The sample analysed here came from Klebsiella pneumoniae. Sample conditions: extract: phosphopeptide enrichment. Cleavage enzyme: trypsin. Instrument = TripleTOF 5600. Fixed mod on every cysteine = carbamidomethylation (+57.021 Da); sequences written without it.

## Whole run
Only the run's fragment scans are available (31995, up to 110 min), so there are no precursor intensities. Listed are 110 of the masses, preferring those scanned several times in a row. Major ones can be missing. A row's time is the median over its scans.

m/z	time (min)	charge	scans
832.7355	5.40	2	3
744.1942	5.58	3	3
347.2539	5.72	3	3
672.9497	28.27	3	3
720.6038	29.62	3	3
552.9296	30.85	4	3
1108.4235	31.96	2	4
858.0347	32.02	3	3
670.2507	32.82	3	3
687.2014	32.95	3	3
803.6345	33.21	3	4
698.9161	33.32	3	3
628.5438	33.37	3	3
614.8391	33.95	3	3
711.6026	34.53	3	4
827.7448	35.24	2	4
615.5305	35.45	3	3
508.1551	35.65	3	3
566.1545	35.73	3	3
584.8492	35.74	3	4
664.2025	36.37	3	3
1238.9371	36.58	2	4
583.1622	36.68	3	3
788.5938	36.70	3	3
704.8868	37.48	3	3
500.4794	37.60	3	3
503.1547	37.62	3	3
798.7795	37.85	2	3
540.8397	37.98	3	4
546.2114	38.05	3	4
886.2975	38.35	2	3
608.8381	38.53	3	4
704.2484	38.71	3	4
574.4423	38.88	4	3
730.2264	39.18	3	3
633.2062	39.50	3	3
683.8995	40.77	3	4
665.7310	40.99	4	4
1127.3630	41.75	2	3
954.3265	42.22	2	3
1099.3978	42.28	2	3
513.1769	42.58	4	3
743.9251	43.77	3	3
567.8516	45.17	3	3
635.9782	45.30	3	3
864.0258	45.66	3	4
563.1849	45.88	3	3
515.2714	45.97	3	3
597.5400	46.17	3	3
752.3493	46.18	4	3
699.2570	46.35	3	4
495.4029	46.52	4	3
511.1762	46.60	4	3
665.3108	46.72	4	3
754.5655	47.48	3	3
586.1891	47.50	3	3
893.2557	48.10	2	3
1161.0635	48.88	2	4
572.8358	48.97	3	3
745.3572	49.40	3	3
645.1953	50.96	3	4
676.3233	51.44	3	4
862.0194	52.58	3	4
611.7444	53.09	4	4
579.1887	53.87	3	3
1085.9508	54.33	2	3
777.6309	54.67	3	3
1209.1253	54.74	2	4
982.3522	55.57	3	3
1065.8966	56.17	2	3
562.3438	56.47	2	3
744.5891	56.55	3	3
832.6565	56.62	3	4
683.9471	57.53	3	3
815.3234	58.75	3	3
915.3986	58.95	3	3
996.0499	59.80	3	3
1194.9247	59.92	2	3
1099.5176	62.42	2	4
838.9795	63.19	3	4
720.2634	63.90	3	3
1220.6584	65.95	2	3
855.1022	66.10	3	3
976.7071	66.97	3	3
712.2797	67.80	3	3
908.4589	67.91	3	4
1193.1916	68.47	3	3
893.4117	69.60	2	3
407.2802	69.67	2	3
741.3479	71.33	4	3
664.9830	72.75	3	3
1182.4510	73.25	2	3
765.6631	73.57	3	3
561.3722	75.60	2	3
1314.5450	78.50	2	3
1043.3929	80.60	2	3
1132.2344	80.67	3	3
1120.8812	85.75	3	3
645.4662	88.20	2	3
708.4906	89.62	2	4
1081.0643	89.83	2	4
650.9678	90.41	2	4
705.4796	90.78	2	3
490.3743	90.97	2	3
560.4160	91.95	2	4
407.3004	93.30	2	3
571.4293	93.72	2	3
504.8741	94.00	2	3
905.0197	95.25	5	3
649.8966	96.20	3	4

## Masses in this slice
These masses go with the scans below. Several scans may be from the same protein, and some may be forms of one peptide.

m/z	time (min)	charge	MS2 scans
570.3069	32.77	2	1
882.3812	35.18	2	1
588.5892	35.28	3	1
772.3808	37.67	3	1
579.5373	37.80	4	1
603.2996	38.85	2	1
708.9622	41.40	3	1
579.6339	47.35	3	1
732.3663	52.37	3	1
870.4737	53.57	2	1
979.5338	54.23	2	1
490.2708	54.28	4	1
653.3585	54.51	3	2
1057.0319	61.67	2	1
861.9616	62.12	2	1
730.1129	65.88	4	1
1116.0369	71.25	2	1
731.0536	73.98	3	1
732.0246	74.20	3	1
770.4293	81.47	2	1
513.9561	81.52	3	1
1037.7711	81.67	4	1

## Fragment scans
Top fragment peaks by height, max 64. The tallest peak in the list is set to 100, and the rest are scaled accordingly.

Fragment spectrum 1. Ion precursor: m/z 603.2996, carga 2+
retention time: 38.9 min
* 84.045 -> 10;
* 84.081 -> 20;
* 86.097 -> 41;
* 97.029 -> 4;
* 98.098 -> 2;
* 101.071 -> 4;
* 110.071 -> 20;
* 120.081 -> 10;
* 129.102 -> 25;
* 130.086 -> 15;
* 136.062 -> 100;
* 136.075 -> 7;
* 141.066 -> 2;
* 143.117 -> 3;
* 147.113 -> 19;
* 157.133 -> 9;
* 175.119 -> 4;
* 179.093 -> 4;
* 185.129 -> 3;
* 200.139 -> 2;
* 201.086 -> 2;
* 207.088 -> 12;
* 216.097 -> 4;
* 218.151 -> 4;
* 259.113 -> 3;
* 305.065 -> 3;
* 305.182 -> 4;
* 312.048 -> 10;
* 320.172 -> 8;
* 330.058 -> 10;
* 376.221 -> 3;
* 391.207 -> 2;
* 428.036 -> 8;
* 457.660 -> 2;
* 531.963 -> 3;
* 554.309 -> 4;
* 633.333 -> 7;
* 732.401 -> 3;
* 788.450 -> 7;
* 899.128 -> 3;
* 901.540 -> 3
Explained peaks:
147.113 → y1
218.151 → y2
305.182 → y3
376.221 → y4
788.450 → y8
901.540 → y9
305.065 → b2
129.102 → y1-H2O
130.086 → y1-NH3
200.139 → y2-H2O
207.088 → b2-H3PO4
320.172 → b3-H3PO4
391.207 → b4-H3PO4
633.333 → b6-H3PO4
732.401 → b7-H3PO4
554.309 → parent-H3PO4 2+
84.045 → Imm-E-H2O
84.081 → Imm-K-NH3
86.097 → Imm-L/I
110.071 → Imm-H
Top candidate: S(ph)HLAELVASAK 0.99

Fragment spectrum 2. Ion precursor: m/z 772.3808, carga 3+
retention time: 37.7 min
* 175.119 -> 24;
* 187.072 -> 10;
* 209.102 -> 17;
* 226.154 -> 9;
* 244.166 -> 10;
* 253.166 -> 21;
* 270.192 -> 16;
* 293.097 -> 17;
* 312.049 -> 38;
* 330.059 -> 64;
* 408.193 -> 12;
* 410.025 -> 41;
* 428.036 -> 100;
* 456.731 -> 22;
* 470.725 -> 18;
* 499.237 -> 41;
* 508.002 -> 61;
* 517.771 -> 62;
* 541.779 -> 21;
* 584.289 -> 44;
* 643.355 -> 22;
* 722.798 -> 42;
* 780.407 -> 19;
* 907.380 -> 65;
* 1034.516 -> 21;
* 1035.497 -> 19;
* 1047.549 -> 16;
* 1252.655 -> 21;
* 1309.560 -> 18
Explained peaks:
907.380 → y8
270.192 → b2
643.355 → b5
780.407 → b6
470.725 → b7 2+
499.237 → b8 2+
584.289 → b10 2+
209.102 → y4-NH3 2+
253.166 → b2-NH3
Top candidate: IRFPEHCGIGIKPCSEEGTK 0.90

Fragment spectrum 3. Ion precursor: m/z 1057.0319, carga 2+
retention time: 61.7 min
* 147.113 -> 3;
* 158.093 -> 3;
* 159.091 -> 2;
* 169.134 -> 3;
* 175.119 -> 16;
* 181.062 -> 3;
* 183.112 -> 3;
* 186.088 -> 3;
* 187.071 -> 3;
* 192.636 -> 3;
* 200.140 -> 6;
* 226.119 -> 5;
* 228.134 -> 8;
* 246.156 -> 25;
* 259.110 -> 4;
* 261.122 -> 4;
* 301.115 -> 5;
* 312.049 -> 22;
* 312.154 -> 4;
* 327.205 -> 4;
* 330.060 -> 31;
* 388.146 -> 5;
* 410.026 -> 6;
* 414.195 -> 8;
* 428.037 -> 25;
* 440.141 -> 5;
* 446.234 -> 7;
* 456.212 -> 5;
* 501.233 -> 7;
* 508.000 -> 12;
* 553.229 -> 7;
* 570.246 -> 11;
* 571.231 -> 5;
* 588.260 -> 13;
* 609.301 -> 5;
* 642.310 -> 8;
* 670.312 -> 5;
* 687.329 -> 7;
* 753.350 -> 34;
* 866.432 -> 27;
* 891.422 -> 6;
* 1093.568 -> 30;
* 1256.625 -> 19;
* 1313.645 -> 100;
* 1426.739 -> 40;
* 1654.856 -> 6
Explained peaks:
175.119 → y1
246.156 → y2
446.234 → y4
609.301 → y5
753.350 → y7
866.432 → y8
1093.568 → y10
1256.625 → y11
1313.645 → y12
1426.739 → y13
687.329 → b7
158.093 → y1-NH3
670.312 → b7-NH3
187.071 → internal GE
200.140 → internal NL-CO
228.134 → internal NL
301.115 → internal GEN
388.146 → internal SGEN
414.195 → internal GENL
Top candidate: VSSGENLIGYNILGSYAEAR 0.99

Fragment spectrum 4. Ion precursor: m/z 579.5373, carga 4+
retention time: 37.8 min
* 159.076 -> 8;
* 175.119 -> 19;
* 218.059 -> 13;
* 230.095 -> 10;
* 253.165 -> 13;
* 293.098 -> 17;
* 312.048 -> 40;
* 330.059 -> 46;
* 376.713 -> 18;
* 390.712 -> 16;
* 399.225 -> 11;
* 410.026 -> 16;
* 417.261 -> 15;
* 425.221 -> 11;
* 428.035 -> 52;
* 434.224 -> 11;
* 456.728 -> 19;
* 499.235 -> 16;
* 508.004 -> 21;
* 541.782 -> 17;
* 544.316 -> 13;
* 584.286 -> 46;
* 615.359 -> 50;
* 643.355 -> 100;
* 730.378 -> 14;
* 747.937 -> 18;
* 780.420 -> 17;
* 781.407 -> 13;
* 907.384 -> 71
The same neutral mass as scan 2, at another charge and at about the same time. Recurring here: that scan's b5, b6, b8 2+, b10 2+ and y8.
Explained peaks:
434.224 → y4
907.384 → y8
417.261 → b3
643.355 → b5
780.420 → b6
390.712 → b6 2+
499.235 → b8 2+
584.286 → b10 2+
253.165 → b2-NH3
615.359 → a5
159.076 → internal GT
218.059 → internal CG
Top candidate: IRFPEHCGIGIKPCSEEGTK 0.90

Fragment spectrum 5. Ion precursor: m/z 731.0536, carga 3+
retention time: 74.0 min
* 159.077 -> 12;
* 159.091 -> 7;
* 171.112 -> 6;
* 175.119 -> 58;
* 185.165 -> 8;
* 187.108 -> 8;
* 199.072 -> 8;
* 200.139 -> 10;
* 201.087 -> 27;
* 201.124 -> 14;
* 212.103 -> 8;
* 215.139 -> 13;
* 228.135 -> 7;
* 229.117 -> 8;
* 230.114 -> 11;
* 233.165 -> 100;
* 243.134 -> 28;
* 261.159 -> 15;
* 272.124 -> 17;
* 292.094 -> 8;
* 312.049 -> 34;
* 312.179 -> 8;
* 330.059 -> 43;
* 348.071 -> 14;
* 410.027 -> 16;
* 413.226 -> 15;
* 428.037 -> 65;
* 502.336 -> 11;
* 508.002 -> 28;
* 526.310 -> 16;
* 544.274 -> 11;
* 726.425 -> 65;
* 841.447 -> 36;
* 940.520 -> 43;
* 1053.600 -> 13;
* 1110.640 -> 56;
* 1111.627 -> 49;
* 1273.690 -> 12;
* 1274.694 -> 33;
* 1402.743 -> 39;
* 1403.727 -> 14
Explained peaks:
175.119 → y1
312.179 → y2
413.226 → y3
526.310 → y4
726.425 → y6
841.447 → y7
940.520 → y8
1053.600 → y9
1273.690 → y11
1402.743 → y12
261.159 → b2
233.165 → a2
159.077 → internal SA
171.112 → internal AV
201.087 → internal AE
201.124 → internal LS
212.103 → internal SAA-H2O
215.139 → internal LT
229.117 → internal VE
230.114 → internal SAA
272.124 → internal AAE
Top candidate: FLSAAEAVEYGLVDSILTHR 0.99

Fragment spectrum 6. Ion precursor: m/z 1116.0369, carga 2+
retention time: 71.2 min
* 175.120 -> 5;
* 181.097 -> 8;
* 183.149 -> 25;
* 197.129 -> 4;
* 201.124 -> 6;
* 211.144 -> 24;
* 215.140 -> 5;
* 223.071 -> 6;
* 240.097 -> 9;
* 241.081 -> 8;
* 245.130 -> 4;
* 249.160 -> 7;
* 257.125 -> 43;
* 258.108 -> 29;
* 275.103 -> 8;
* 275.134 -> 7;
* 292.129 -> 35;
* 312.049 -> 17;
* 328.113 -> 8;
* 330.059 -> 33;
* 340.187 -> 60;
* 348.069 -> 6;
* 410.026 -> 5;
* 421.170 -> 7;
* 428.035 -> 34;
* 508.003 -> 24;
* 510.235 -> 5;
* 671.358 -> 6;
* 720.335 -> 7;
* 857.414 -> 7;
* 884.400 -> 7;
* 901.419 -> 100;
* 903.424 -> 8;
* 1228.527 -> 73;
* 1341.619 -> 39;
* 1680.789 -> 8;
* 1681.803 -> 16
Explained peaks:
275.134 → y2
901.419 → b7
1228.527 → b10
1341.619 → b11
1680.789 → b14
257.125 → y2-H2O
258.108 → y2-NH3
421.170 → y3-NH3
884.400 → b7-NH3
328.113 → internal DPD
340.187 → internal PLE
Top candidate: RFTFFSDPDDLPLEIYQQ 0.90

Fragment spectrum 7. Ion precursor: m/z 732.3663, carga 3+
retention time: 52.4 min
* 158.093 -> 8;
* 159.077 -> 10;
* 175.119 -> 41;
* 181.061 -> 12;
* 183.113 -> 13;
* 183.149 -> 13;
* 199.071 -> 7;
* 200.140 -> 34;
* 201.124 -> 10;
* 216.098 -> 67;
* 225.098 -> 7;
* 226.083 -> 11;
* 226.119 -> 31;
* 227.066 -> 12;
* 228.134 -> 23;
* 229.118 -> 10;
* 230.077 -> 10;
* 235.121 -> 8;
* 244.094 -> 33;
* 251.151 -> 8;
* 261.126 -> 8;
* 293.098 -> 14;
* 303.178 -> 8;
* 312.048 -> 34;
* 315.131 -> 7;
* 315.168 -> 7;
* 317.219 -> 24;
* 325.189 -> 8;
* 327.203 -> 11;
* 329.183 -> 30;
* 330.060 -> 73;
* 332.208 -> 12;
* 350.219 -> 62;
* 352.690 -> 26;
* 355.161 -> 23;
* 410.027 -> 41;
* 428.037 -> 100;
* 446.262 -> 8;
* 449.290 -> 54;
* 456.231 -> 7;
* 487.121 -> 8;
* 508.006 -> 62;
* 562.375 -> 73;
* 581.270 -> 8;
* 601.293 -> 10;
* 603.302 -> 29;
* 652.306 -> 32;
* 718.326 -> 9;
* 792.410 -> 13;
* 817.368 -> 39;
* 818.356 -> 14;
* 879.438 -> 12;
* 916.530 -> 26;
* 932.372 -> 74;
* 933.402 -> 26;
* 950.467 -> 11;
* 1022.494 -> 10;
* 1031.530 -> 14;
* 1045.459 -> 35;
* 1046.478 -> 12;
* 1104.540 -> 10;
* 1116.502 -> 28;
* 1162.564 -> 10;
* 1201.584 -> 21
Explained peaks:
317.219 → y3
446.262 → y4
932.372 → y7
1045.459 → y8
1116.502 → y9
817.368 → y13 2+
350.219 → b3
449.290 → b4
562.375 → b5
916.530 → b8
332.208 → b3-H2O
315.131 → internal QEG
355.161 → internal PQE
487.121 → internal DY(ph)Q
Top candidate: VLHVIPQEYAIDY(ph)QEGIK 0.99

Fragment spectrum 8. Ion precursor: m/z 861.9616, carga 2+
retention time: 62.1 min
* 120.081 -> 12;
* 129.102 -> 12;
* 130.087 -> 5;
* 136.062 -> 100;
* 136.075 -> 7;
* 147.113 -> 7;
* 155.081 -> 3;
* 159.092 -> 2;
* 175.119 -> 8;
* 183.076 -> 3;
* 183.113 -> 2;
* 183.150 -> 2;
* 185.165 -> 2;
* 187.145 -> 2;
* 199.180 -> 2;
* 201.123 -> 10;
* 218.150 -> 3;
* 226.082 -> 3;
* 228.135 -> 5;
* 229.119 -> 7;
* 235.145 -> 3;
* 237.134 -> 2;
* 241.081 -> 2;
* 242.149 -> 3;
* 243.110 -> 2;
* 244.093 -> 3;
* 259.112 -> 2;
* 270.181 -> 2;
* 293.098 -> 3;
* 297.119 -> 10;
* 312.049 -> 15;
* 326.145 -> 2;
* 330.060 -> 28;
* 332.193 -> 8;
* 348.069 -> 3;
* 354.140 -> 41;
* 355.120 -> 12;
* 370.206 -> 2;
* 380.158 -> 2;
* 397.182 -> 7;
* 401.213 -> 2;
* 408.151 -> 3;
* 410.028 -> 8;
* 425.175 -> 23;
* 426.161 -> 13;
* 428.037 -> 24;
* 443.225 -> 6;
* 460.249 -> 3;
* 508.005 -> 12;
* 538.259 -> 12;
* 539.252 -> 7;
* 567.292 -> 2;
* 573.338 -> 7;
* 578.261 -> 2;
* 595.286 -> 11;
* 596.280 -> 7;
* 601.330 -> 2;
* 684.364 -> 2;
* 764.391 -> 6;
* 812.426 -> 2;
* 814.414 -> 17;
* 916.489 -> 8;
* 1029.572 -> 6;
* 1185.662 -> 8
Explained peaks:
147.113 → y1
218.150 → y2
332.193 → y3
460.249 → y4
573.338 → y5
916.489 → y8
1029.572 → y9
1185.662 → y11
183.076 → b2
297.119 → b3
354.140 → b4
425.175 → b5
538.259 → b6
595.286 → b7
129.102 → y1-H2O
130.087 → y1-NH3
201.123 → y2-NH3
443.225 → y4-NH3
684.364 → y6-NH3
812.426 → y7-NH3
408.151 → b5-NH3
578.261 → b7-NH3
155.081 → a2
326.145 → a4
397.182 → a5
567.292 → a7
242.149 → internal GAL
243.110 → internal ANG
270.181 → internal LGV
370.206 → internal QQL
Top candidate: (pyro)-QANGALGVLSQQLQNAK 0.99

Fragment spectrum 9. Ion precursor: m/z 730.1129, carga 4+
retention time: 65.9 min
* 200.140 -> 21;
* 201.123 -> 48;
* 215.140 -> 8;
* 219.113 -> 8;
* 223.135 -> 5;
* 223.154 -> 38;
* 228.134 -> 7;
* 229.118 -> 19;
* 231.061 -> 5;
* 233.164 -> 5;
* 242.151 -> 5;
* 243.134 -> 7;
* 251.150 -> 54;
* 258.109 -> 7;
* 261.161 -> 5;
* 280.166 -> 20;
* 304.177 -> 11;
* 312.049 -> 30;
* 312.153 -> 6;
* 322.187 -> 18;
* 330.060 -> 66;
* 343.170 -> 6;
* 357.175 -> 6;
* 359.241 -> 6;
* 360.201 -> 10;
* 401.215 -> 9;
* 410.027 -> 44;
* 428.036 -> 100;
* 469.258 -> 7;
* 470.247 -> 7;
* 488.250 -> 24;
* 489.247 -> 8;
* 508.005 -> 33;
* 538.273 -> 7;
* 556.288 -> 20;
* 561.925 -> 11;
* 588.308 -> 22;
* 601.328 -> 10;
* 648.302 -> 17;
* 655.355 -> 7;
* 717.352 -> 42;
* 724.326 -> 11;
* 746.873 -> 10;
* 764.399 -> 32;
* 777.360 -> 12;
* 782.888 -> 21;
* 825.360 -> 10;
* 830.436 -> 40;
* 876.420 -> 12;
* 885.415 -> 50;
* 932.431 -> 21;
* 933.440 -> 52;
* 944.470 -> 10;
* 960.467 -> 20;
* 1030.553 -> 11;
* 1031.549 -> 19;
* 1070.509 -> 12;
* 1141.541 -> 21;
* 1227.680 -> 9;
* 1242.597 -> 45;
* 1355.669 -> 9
Explained peaks:
359.241 → y3
648.302 → y5
777.360 → y6
876.420 → y7
933.440 → y8
1070.509 → y9
1141.541 → y10
1242.597 → y11
1355.669 → y12
746.873 → y13 2+
960.467 → y18 2+
251.150 → b2
322.187 → b3
469.258 → b4
556.288 → b5
655.355 → b6
885.415 → b8
304.177 → b3-H2O
538.273 → b5-H2O
223.154 → a2
242.151 → internal AAV
258.109 → internal DAA
357.175 → internal DAAV
Top candidate: HLAFSVDDIDAAVAHLTAHGVECEAIR 0.99
Looks chimeric with: IFTEDGVSIPVTVIEVEANR [z=3] - b2 261.161, y3 360.201, y5 588.308, y6 717.352, y7 830.436, y9 1030.553

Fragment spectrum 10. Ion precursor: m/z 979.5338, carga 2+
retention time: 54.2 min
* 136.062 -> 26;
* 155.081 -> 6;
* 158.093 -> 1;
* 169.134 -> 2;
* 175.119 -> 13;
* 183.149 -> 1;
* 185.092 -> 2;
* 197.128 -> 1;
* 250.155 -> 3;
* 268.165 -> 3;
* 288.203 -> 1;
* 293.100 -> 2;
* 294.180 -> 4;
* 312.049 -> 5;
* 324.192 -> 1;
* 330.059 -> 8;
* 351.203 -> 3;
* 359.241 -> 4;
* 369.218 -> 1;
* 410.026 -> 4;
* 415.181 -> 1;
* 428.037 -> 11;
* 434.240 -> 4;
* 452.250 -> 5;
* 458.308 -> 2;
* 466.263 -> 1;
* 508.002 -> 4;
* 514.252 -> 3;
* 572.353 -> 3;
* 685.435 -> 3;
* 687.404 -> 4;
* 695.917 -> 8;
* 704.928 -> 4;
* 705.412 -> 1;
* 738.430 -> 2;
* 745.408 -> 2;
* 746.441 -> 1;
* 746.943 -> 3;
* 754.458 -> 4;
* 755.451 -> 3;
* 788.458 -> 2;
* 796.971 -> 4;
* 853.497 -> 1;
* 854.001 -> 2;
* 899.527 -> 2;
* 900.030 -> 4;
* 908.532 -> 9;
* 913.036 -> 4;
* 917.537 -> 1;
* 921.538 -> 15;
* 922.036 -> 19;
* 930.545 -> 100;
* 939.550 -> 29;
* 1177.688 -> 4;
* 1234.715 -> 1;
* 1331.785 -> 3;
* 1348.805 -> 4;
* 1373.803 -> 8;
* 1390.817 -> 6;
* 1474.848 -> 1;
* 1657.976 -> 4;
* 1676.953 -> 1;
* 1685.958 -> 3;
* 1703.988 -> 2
Explained peaks:
175.119 → y1
288.203 → y2
359.241 → y3
458.308 → y4
572.353 → y5
685.435 → y6
155.081 → b2
268.165 → b3
158.093 → y1-NH3
754.458 → y7-H3PO4
1390.817 → y14-H3PO4
695.917 → y14-H3PO4 2+
746.441 → y15-H3PO4 2+
796.971 → y16-H3PO4 2+
250.155 → b3-H2O
351.203 → b4-H2O
452.250 → b5-H2O
1685.958 → b18-H3PO4
930.545 → parent-H3PO4 2+
169.134 → internal PV-CO
197.128 → internal PV
Top candidate: GPLTTPVGGGIRS(ph)LNVALR 0.90; alternatively GPLTT(ph)PVGGGIRSLNVALR 0.05

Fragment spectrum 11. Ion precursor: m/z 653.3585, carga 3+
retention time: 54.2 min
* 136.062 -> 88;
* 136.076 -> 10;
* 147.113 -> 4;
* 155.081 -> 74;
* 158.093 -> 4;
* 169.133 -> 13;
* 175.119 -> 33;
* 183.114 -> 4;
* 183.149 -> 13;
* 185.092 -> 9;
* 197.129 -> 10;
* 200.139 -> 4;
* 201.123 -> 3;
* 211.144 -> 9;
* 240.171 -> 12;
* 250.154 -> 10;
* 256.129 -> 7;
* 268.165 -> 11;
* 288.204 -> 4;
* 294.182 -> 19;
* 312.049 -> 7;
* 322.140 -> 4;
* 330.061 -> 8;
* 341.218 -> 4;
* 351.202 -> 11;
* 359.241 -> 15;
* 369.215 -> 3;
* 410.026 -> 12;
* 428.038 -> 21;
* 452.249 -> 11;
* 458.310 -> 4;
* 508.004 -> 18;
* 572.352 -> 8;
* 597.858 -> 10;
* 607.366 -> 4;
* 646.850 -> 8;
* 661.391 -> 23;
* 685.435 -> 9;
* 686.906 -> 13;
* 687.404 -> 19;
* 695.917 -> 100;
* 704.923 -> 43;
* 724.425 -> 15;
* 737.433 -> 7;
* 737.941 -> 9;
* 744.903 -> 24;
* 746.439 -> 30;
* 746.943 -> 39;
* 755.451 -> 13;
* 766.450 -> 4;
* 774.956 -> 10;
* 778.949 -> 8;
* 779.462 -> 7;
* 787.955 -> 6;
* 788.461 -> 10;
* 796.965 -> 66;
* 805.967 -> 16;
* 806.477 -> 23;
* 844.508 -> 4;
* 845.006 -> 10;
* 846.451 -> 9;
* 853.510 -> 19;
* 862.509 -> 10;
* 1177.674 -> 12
The same neutral mass as scan 10, at another charge and at about the same time. The peaks in common include scan 10's b2, b3, y1, y2, y3, y4, y5 and y6.
Explained peaks:
175.119 → y1
288.204 → y2
359.241 → y3
458.310 → y4
572.352 → y5
685.435 → y6
646.850 → y12 2+
744.903 → y14 2+
155.081 → b2
268.165 → b3
369.215 → b4
158.093 → y1-NH3
597.858 → y12-H3PO4 2+
695.917 → y14-H3PO4 2+
746.439 → y15-H3PO4 2+
796.965 → y16-H3PO4 2+
853.510 → y17-H3PO4 2+
250.154 → b3-H2O
351.202 → b4-H2O
452.249 → b5-H2O
240.171 → a3
341.218 → a4
169.133 → internal PV-CO
183.149 → internal PL-CO
197.129 → internal PV
211.144 → internal PL
746.943 → y15-H3PO4 2+ M+1
Top candidate: GPLTTPVGGGIRS(ph)LNVALR 0.99

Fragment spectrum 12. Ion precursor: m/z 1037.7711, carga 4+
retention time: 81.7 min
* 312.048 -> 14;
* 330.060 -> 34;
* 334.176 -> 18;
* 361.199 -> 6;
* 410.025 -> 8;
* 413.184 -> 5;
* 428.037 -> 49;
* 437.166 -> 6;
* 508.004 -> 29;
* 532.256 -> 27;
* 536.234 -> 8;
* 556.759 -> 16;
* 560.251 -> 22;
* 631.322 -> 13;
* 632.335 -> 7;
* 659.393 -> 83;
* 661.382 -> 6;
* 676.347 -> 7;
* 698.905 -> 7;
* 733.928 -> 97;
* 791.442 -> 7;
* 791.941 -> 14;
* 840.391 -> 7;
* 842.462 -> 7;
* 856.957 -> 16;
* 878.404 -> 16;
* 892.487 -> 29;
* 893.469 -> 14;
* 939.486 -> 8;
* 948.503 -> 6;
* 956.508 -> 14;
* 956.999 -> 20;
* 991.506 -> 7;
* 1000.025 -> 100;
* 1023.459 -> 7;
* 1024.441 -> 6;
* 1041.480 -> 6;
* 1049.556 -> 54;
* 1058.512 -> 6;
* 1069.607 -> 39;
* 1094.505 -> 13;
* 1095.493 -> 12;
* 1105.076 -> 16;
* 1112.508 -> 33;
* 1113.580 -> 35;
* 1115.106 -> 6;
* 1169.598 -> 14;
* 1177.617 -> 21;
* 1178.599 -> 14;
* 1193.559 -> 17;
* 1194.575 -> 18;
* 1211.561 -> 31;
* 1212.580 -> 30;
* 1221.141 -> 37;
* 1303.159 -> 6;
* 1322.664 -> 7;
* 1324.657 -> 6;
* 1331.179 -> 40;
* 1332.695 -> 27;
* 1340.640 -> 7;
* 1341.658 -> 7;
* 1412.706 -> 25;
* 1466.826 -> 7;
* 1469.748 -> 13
Explained peaks:
659.393 → y6
1069.607 → y10
733.928 → y14 2+
791.442 → y15 2+
856.957 → y16 2+
892.487 → y17 2+
956.508 → y18 2+
1000.025 → y19 2+
1049.556 → y20 2+
1113.580 → y21 2+
1177.617 → y22 2+
1221.141 → y23 2+
1331.179 → y25 2+
1412.706 → y26 2+
676.347 → b6
878.404 → b8
1041.480 → b9
1112.508 → b10
1211.561 → b11
1324.657 → b12
661.382 → y12-NH3 2+
991.506 → y19-NH3 2+
1105.076 → y21-NH3 2+
1322.664 → y25-NH3 2+
413.184 → b4-NH3
560.251 → b5-NH3
1023.459 → b9-H2O
1024.441 → b9-NH3
1094.505 → b10-H2O
1095.493 → b10-NH3
1193.559 → b11-H2O
334.176 → internal FVS
437.166 → internal SDYA
Top candidate: QFGPFVSDYAVIYGYSQQVSQAMDAGLRPVVDSVNAIR 0.99

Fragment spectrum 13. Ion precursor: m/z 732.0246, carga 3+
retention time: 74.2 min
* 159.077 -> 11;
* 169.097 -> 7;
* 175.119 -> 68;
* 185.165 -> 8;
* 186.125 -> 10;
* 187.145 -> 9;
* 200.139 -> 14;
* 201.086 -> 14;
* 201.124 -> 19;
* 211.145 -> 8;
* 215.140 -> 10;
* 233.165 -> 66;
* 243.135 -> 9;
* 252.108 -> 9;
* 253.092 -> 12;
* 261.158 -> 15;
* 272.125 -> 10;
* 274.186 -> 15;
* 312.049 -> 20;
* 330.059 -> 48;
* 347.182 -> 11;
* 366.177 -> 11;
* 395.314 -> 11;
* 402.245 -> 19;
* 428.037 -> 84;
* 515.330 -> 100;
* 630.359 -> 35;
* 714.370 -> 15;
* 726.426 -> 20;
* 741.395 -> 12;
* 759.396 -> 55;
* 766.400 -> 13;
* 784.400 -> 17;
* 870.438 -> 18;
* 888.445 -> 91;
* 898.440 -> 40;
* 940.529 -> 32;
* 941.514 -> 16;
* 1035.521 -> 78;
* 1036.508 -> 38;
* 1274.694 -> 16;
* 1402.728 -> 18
Explained peaks:
175.119 → y1
274.186 → y2
402.245 → y3
515.330 → y4
630.359 → y5
759.396 → y6
888.445 → y7
1035.521 → y8
159.077 → b2
784.400 → b7
898.440 → b8
741.395 → y6-H2O
870.438 → y7-H2O
766.400 → b7-H2O
187.145 → internal TL-CO
215.140 → internal TL
233.165 → internal FL-CO
253.092 → internal HD
261.158 → internal FL
366.177 → internal LHD
Top candidate: GTLHDFLNNFFEEDLQVR 0.99

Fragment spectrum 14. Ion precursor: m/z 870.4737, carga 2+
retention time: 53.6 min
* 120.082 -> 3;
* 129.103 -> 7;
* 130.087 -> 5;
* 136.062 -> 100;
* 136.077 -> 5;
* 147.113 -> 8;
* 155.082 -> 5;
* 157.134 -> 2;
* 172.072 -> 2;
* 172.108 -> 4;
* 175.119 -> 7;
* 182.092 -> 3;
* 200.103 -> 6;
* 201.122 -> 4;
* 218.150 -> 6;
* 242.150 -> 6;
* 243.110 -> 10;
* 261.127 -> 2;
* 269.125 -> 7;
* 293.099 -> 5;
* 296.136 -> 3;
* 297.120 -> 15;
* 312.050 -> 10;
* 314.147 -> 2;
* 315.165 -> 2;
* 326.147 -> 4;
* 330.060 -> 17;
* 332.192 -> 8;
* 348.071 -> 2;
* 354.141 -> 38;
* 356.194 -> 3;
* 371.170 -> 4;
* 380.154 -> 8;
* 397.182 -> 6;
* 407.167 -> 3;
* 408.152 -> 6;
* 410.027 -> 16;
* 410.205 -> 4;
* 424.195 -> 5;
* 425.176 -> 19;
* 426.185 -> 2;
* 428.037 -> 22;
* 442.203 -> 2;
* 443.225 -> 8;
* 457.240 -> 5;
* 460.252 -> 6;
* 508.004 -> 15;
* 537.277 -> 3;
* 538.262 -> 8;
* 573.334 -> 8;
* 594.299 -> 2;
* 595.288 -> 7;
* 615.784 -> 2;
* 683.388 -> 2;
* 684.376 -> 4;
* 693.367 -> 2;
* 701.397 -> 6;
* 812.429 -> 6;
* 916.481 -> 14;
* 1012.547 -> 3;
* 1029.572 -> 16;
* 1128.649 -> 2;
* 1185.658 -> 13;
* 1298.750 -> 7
Against scan 8, this peptide measures about 17.02 Da heavier. The peaks in common include scan 8's y1, y2, y3, y4, y5, y8, y9 and y11. Shifted by that mass: scan 8's b2 to 200.103, b3 to 314.147, b4 to 371.170, b5 to 442.203.
Explained peaks:
147.113 → y1
218.150 → y2
332.192 → y3
460.252 → y4
573.334 → y5
701.397 → y6
916.481 → y8
1029.572 → y9
1128.649 → y10
1185.658 → y11
1298.750 → y12
200.103 → b2
314.147 → b3
371.170 → b4
442.203 → b5
129.103 → y1-H2O
130.087 → y1-NH3
201.122 → y2-NH3
315.165 → y3-NH3
443.225 → y4-NH3
684.376 → y6-NH3
812.429 → y7-NH3
1012.547 → y9-NH3
182.092 → b2-H2O
296.136 → b3-H2O
297.120 → b3-NH3
354.141 → b4-NH3
424.195 → b5-H2O
425.176 → b5-NH3
537.277 → b6-H2O
538.262 → b6-NH3
594.299 → b7-H2O
595.288 → b7-NH3
693.367 → b8-H2O
172.108 → a2
172.072 → internal NG
242.150 → internal QL
243.110 → internal QN
356.194 → internal LQN
457.240 → internal LSQQ
Top candidate: QANGALGVLSQQLQNAK 0.99

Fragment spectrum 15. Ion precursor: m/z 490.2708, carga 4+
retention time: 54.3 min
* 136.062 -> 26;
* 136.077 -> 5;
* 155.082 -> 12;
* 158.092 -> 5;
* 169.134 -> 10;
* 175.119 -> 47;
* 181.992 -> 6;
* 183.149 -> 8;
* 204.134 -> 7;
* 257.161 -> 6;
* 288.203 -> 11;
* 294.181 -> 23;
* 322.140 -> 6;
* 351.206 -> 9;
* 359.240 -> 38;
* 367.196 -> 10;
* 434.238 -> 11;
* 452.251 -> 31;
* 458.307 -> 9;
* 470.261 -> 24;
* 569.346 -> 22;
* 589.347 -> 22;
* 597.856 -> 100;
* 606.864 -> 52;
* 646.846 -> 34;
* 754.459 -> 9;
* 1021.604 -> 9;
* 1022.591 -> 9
Same neutral mass as scan 11, at another charge and at about the same time. Recurring here: that scan's b2, y1, y2, y3, y4 and y12 2+.
Explained peaks:
175.119 → y1
288.203 → y2
359.240 → y3
458.307 → y4
646.846 → y12 2+
155.082 → b2
470.261 → b5
158.092 → y1-NH3
754.459 → y7-H3PO4
569.346 → y11-H3PO4 2+
597.856 → y12-H3PO4 2+
351.206 → b4-H2O
452.251 → b5-H2O
Top candidate: GPLTTPVGGGIRS(ph)LNVALR 0.99

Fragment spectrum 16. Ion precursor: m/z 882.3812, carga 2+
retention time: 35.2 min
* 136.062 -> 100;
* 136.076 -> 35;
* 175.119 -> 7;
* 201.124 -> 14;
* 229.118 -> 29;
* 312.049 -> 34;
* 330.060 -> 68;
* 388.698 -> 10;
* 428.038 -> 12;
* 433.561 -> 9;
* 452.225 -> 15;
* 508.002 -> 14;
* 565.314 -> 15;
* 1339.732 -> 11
Explained peaks:
175.119 → y1
452.225 → y3
565.314 → y4
229.118 → b2
201.124 → a2
136.076 → Imm-Y
Top candidate: VEYNDM(ox)NSTELYNR 0.90

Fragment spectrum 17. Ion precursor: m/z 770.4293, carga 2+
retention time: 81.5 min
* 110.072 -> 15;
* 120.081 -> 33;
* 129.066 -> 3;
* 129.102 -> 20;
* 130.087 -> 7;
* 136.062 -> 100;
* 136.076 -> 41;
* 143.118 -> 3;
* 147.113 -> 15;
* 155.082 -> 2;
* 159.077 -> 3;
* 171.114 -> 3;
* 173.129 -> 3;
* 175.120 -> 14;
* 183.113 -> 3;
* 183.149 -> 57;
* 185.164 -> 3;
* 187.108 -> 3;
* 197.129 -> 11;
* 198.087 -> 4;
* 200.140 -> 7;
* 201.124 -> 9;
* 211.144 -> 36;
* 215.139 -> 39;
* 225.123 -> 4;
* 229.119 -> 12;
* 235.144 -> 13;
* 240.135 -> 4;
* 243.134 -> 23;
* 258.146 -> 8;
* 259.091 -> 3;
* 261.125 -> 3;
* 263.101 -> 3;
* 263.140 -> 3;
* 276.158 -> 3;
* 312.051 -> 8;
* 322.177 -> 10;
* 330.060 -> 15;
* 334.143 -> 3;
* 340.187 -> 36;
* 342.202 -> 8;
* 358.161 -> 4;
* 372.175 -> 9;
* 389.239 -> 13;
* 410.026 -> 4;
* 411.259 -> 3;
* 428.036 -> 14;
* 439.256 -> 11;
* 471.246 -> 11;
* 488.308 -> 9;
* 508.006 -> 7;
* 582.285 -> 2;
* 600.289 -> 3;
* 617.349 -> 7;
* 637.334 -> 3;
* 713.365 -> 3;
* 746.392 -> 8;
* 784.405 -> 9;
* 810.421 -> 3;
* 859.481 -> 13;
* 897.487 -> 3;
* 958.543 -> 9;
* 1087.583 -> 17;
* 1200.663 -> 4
Explained peaks:
147.113 → y1
276.158 → y2
389.239 → y3
488.308 → y4
617.349 → y5
746.392 → y6
859.481 → y7
958.543 → y8
1087.583 → y9
1200.663 → y10
243.134 → b2
340.187 → b3
129.102 → y1-H2O
130.087 → y1-NH3
258.146 → y2-H2O
225.123 → b2-H2O
322.177 → b3-H2O
215.139 → a2
342.202 → internal LEV
358.161 → internal EEV
372.175 → internal LEE
439.256 → internal PLEV
471.246 → internal EVLE
Top candidate: ELPLEVLEEVLEK 0.99

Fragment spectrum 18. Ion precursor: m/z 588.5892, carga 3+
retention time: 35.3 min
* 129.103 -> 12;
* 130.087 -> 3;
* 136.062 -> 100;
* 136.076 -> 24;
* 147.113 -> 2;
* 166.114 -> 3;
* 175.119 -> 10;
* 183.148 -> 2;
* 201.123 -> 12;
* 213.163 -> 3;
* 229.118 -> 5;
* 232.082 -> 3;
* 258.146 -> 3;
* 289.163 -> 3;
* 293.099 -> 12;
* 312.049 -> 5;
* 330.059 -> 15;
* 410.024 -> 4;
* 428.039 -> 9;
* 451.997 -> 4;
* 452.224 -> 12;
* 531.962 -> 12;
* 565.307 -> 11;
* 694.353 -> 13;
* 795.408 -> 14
The same neutral mass as scan 16, at another charge and at about the same time. Recurring here: scan 16's b2, y1, y3 and y4.
Explained peaks:
175.119 → y1
289.163 → y2
452.224 → y3
565.307 → y4
694.353 → y5
795.408 → y6
229.118 → b2
201.123 → a2
136.076 → Imm-Y
Top candidate: VEYNDM(ox)NSTELYNR 0.99

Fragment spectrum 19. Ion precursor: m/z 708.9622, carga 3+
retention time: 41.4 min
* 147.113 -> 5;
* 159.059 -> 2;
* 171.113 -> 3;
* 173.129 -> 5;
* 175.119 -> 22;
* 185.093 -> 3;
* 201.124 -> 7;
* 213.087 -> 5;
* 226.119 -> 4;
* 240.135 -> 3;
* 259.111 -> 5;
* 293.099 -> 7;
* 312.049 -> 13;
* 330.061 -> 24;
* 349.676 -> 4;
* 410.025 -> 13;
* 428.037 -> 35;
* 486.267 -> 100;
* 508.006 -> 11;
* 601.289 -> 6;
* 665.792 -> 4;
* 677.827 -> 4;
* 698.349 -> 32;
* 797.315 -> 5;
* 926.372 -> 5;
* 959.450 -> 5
Explained peaks:
175.119 → y1
486.267 → y4
601.289 → y5
698.349 → y6
349.676 → y6 2+
959.450 → y8
201.124 → b2
797.315 → b7-H3PO4
926.372 → b8-H3PO4
173.129 → a2
185.093 → internal PD-CO
213.087 → internal PD
Top candidate: TVS(ph)HM(ox)QDEAANFPDPVDR 0.80; alternatively T(ph)VSHM(ox)QDEAANFPDPVDR 0.05

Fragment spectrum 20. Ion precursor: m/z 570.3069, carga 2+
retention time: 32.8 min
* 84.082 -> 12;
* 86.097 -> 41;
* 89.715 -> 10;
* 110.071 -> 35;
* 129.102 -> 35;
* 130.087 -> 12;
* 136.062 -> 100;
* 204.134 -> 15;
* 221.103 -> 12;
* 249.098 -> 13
Explained peaks:
204.134 → y2
129.102 → y1-H2O
130.087 → y1-NH3
84.082 → Imm-K-NH3
86.097 → Imm-L/I
Top candidate: KIAES(ph)IITGK 0.40; alternatively KIAESIIT(ph)GK 0.20

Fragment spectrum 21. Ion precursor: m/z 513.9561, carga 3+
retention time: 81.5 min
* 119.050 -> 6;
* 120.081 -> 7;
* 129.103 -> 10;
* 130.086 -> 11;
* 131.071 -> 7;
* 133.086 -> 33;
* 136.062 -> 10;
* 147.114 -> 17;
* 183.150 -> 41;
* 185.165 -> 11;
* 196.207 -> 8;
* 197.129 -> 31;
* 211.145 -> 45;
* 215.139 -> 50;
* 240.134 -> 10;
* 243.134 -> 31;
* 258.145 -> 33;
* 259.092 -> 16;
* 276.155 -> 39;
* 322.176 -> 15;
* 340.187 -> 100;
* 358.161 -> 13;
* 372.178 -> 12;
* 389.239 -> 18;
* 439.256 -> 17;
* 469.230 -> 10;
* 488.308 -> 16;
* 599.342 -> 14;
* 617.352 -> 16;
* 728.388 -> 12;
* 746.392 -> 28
The same neutral mass as scan 17, in a different charge state and at about the same time. Recurring here: that scan's b2, b3, y1, y2, y3, y4, y5 and y6.
Explained peaks:
147.114 → y1
276.155 → y2
389.239 → y3
488.308 → y4
617.352 → y5
746.392 → y6
243.134 → b2
340.187 → b3
129.103 → y1-H2O
130.086 → y1-NH3
258.145 → y2-H2O
599.342 → y5-H2O
728.388 → y6-H2O
322.176 → b3-H2O
215.139 → a2
183.150 → internal LP-CO
211.145 → internal LP
259.092 → internal EE
358.161 → internal EEV
372.178 → internal LEE
439.256 → internal PLEV
Top candidate: ELPLEVLEEVLEK 0.99

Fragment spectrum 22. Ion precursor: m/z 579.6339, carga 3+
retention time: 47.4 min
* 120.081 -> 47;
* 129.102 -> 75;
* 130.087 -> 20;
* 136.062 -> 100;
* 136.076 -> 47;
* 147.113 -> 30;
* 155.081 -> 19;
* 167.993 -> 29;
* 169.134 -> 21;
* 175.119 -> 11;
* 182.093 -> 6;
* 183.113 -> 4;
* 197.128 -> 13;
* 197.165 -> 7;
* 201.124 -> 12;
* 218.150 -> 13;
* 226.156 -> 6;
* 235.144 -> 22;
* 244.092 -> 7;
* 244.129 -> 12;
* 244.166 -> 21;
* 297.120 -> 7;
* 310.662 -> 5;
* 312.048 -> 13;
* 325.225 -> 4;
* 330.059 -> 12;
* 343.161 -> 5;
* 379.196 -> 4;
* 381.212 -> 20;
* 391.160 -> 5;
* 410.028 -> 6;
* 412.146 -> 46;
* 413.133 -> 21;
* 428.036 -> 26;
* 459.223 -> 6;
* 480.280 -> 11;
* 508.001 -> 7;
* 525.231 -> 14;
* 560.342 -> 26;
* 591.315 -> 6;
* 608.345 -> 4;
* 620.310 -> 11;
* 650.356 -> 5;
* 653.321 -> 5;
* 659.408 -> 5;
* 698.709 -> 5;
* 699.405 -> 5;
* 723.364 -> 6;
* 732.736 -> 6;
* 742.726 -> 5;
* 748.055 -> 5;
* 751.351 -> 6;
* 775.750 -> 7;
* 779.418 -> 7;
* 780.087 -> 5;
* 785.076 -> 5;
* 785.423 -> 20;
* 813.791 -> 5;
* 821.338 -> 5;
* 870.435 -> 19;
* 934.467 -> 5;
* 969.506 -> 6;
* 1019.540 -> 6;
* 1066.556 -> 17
Explained peaks:
147.113 → y1
218.150 → y2
381.212 → y3
480.280 → y4
608.345 → y5
723.364 → y6
870.435 → y7
969.506 → y8
1066.556 → y9
129.102 → y1-H2O
130.087 → y1-NH3
201.124 → y2-NH3
591.315 → y5-NH3
182.093 → b2-H2O
297.120 → b3-H2O
412.146 → b4-H2O
413.133 → b4-NH3
525.231 → b5-H2O
653.321 → b6-H2O
325.225 → internal KPV
343.161 → internal DQV
391.160 → internal FDQ
459.223 → internal PVFD
120.081 → Imm-F
136.076 → Imm-Y
Top candidate: QADDLKPVFDQVYAK 0.99

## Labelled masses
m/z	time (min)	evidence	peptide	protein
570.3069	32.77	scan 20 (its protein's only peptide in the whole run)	KIAES(ph)IITGK (only a guess)	Putative exodeoxyribonuclease VIII (A0A2X3CCD2), if the peptide is right (rests on one peptide)
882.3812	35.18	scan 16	VEYNDM(ox)NSTELYNR	ABC transporter, periplasmmic iron binding protein (A0A8B4VJL6)
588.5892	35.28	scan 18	VEYNDM(ox)NSTELYNR	ABC transporter, periplasmmic iron binding protein (A0A8B4VJL6)
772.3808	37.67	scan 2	IRFPEHCGIGIKPCSEEGTK	icd
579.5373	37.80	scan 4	IRFPEHCGIGIKPCSEEGTK	icd
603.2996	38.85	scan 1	S(ph)HLAELVASAK	pheS
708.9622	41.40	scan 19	TVS(ph)HM(ox)QDEAANFPDPVDR (site uncertain)	dksA
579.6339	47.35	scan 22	QADDLKPVFDQVYAK	DUF3053 domain-containing protein (A0A0V9IK88)
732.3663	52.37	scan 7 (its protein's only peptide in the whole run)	VLHVIPQEYAIDY(ph)QEGIK	ftsA (rests on one peptide)
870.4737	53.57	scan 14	QANGALGVLSQQLQNAK	DUF3053 domain-containing protein (A0A0V9IK88)
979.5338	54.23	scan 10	GPLTTPVGGGIRS(ph)LNVALR (site uncertain)	icd
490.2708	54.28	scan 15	GPLTTPVGGGIRS(ph)LNVALR	icd
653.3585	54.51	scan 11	GPLTTPVGGGIRS(ph)LNVALR	icd
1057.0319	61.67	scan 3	VSSGENLIGYNILGSYAEAR	ABC transporter, periplasmmic iron binding protein (A0A8B4VJL6)
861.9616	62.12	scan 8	(pyro)-QANGALGVLSQQLQNAK	DUF3053 domain-containing protein (A0A0V9IK88)
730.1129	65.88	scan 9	HLAFSVDDIDAAVAHLTAHGVECEAIR	VOC family protein (A0A927D8J1)
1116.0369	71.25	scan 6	RFTFFSDPDDLPLEIYQQ	VOC family protein (A0A927D8J1)
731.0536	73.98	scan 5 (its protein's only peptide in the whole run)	FLSAAEAVEYGLVDSILTHR	clpP (rests on one peptide)
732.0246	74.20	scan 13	GTLHDFLNNFFEEDLQVR	pheS
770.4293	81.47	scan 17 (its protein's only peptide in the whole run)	ELPLEVLEEVLEK	DNA-binding protein (A0A6G4SEK8) (rests on one peptide)
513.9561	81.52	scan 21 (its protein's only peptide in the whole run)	ELPLEVLEEVLEK	DNA-binding protein (A0A6G4SEK8) (rests on one peptide)
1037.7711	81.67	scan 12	QFGPFVSDYAVIYGYSQQVSQAMDAGLRPVVDSVNAIR	DUF3053 domain-containing protein (A0A0V9IK88)

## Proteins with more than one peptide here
- Scans 1 and 13: 2 peptides of Phenylalanine--tRNA ligase alpha subunit (pheS, A6TAI3). These scans cover residues 2-12 and 225-242 of its 327 residues.
- Scans 2, 4, 10, 11 and 15: 2 peptides of Isocitrate dehydrogenase [NADP] (icd, F1DFL4). These scans cover residues 101-119 and 188-207 of its 416 residues.
- Scans 3, 16 and 18: 2 peptides of ABC transporter, periplasmmic iron binding protein (SAMEA3538828_02921, A0A8B4VJL6). These scans cover residues 72-85 and 231-250 of its 362 residues.
- Scans 6 and 9: 2 peptides of VOC family protein (IE991_02315, A0A927D8J1). These scans cover residues 78-104 and 112-129 of its 129 residues.
- Scans 8, 12, 14 and 22: 3 peptides of DUF3053 domain-containing protein (B5L96_23225, A0A0V9IK88). These scans cover residues 62-99, 113-129 and 141-155 of its 236 residues.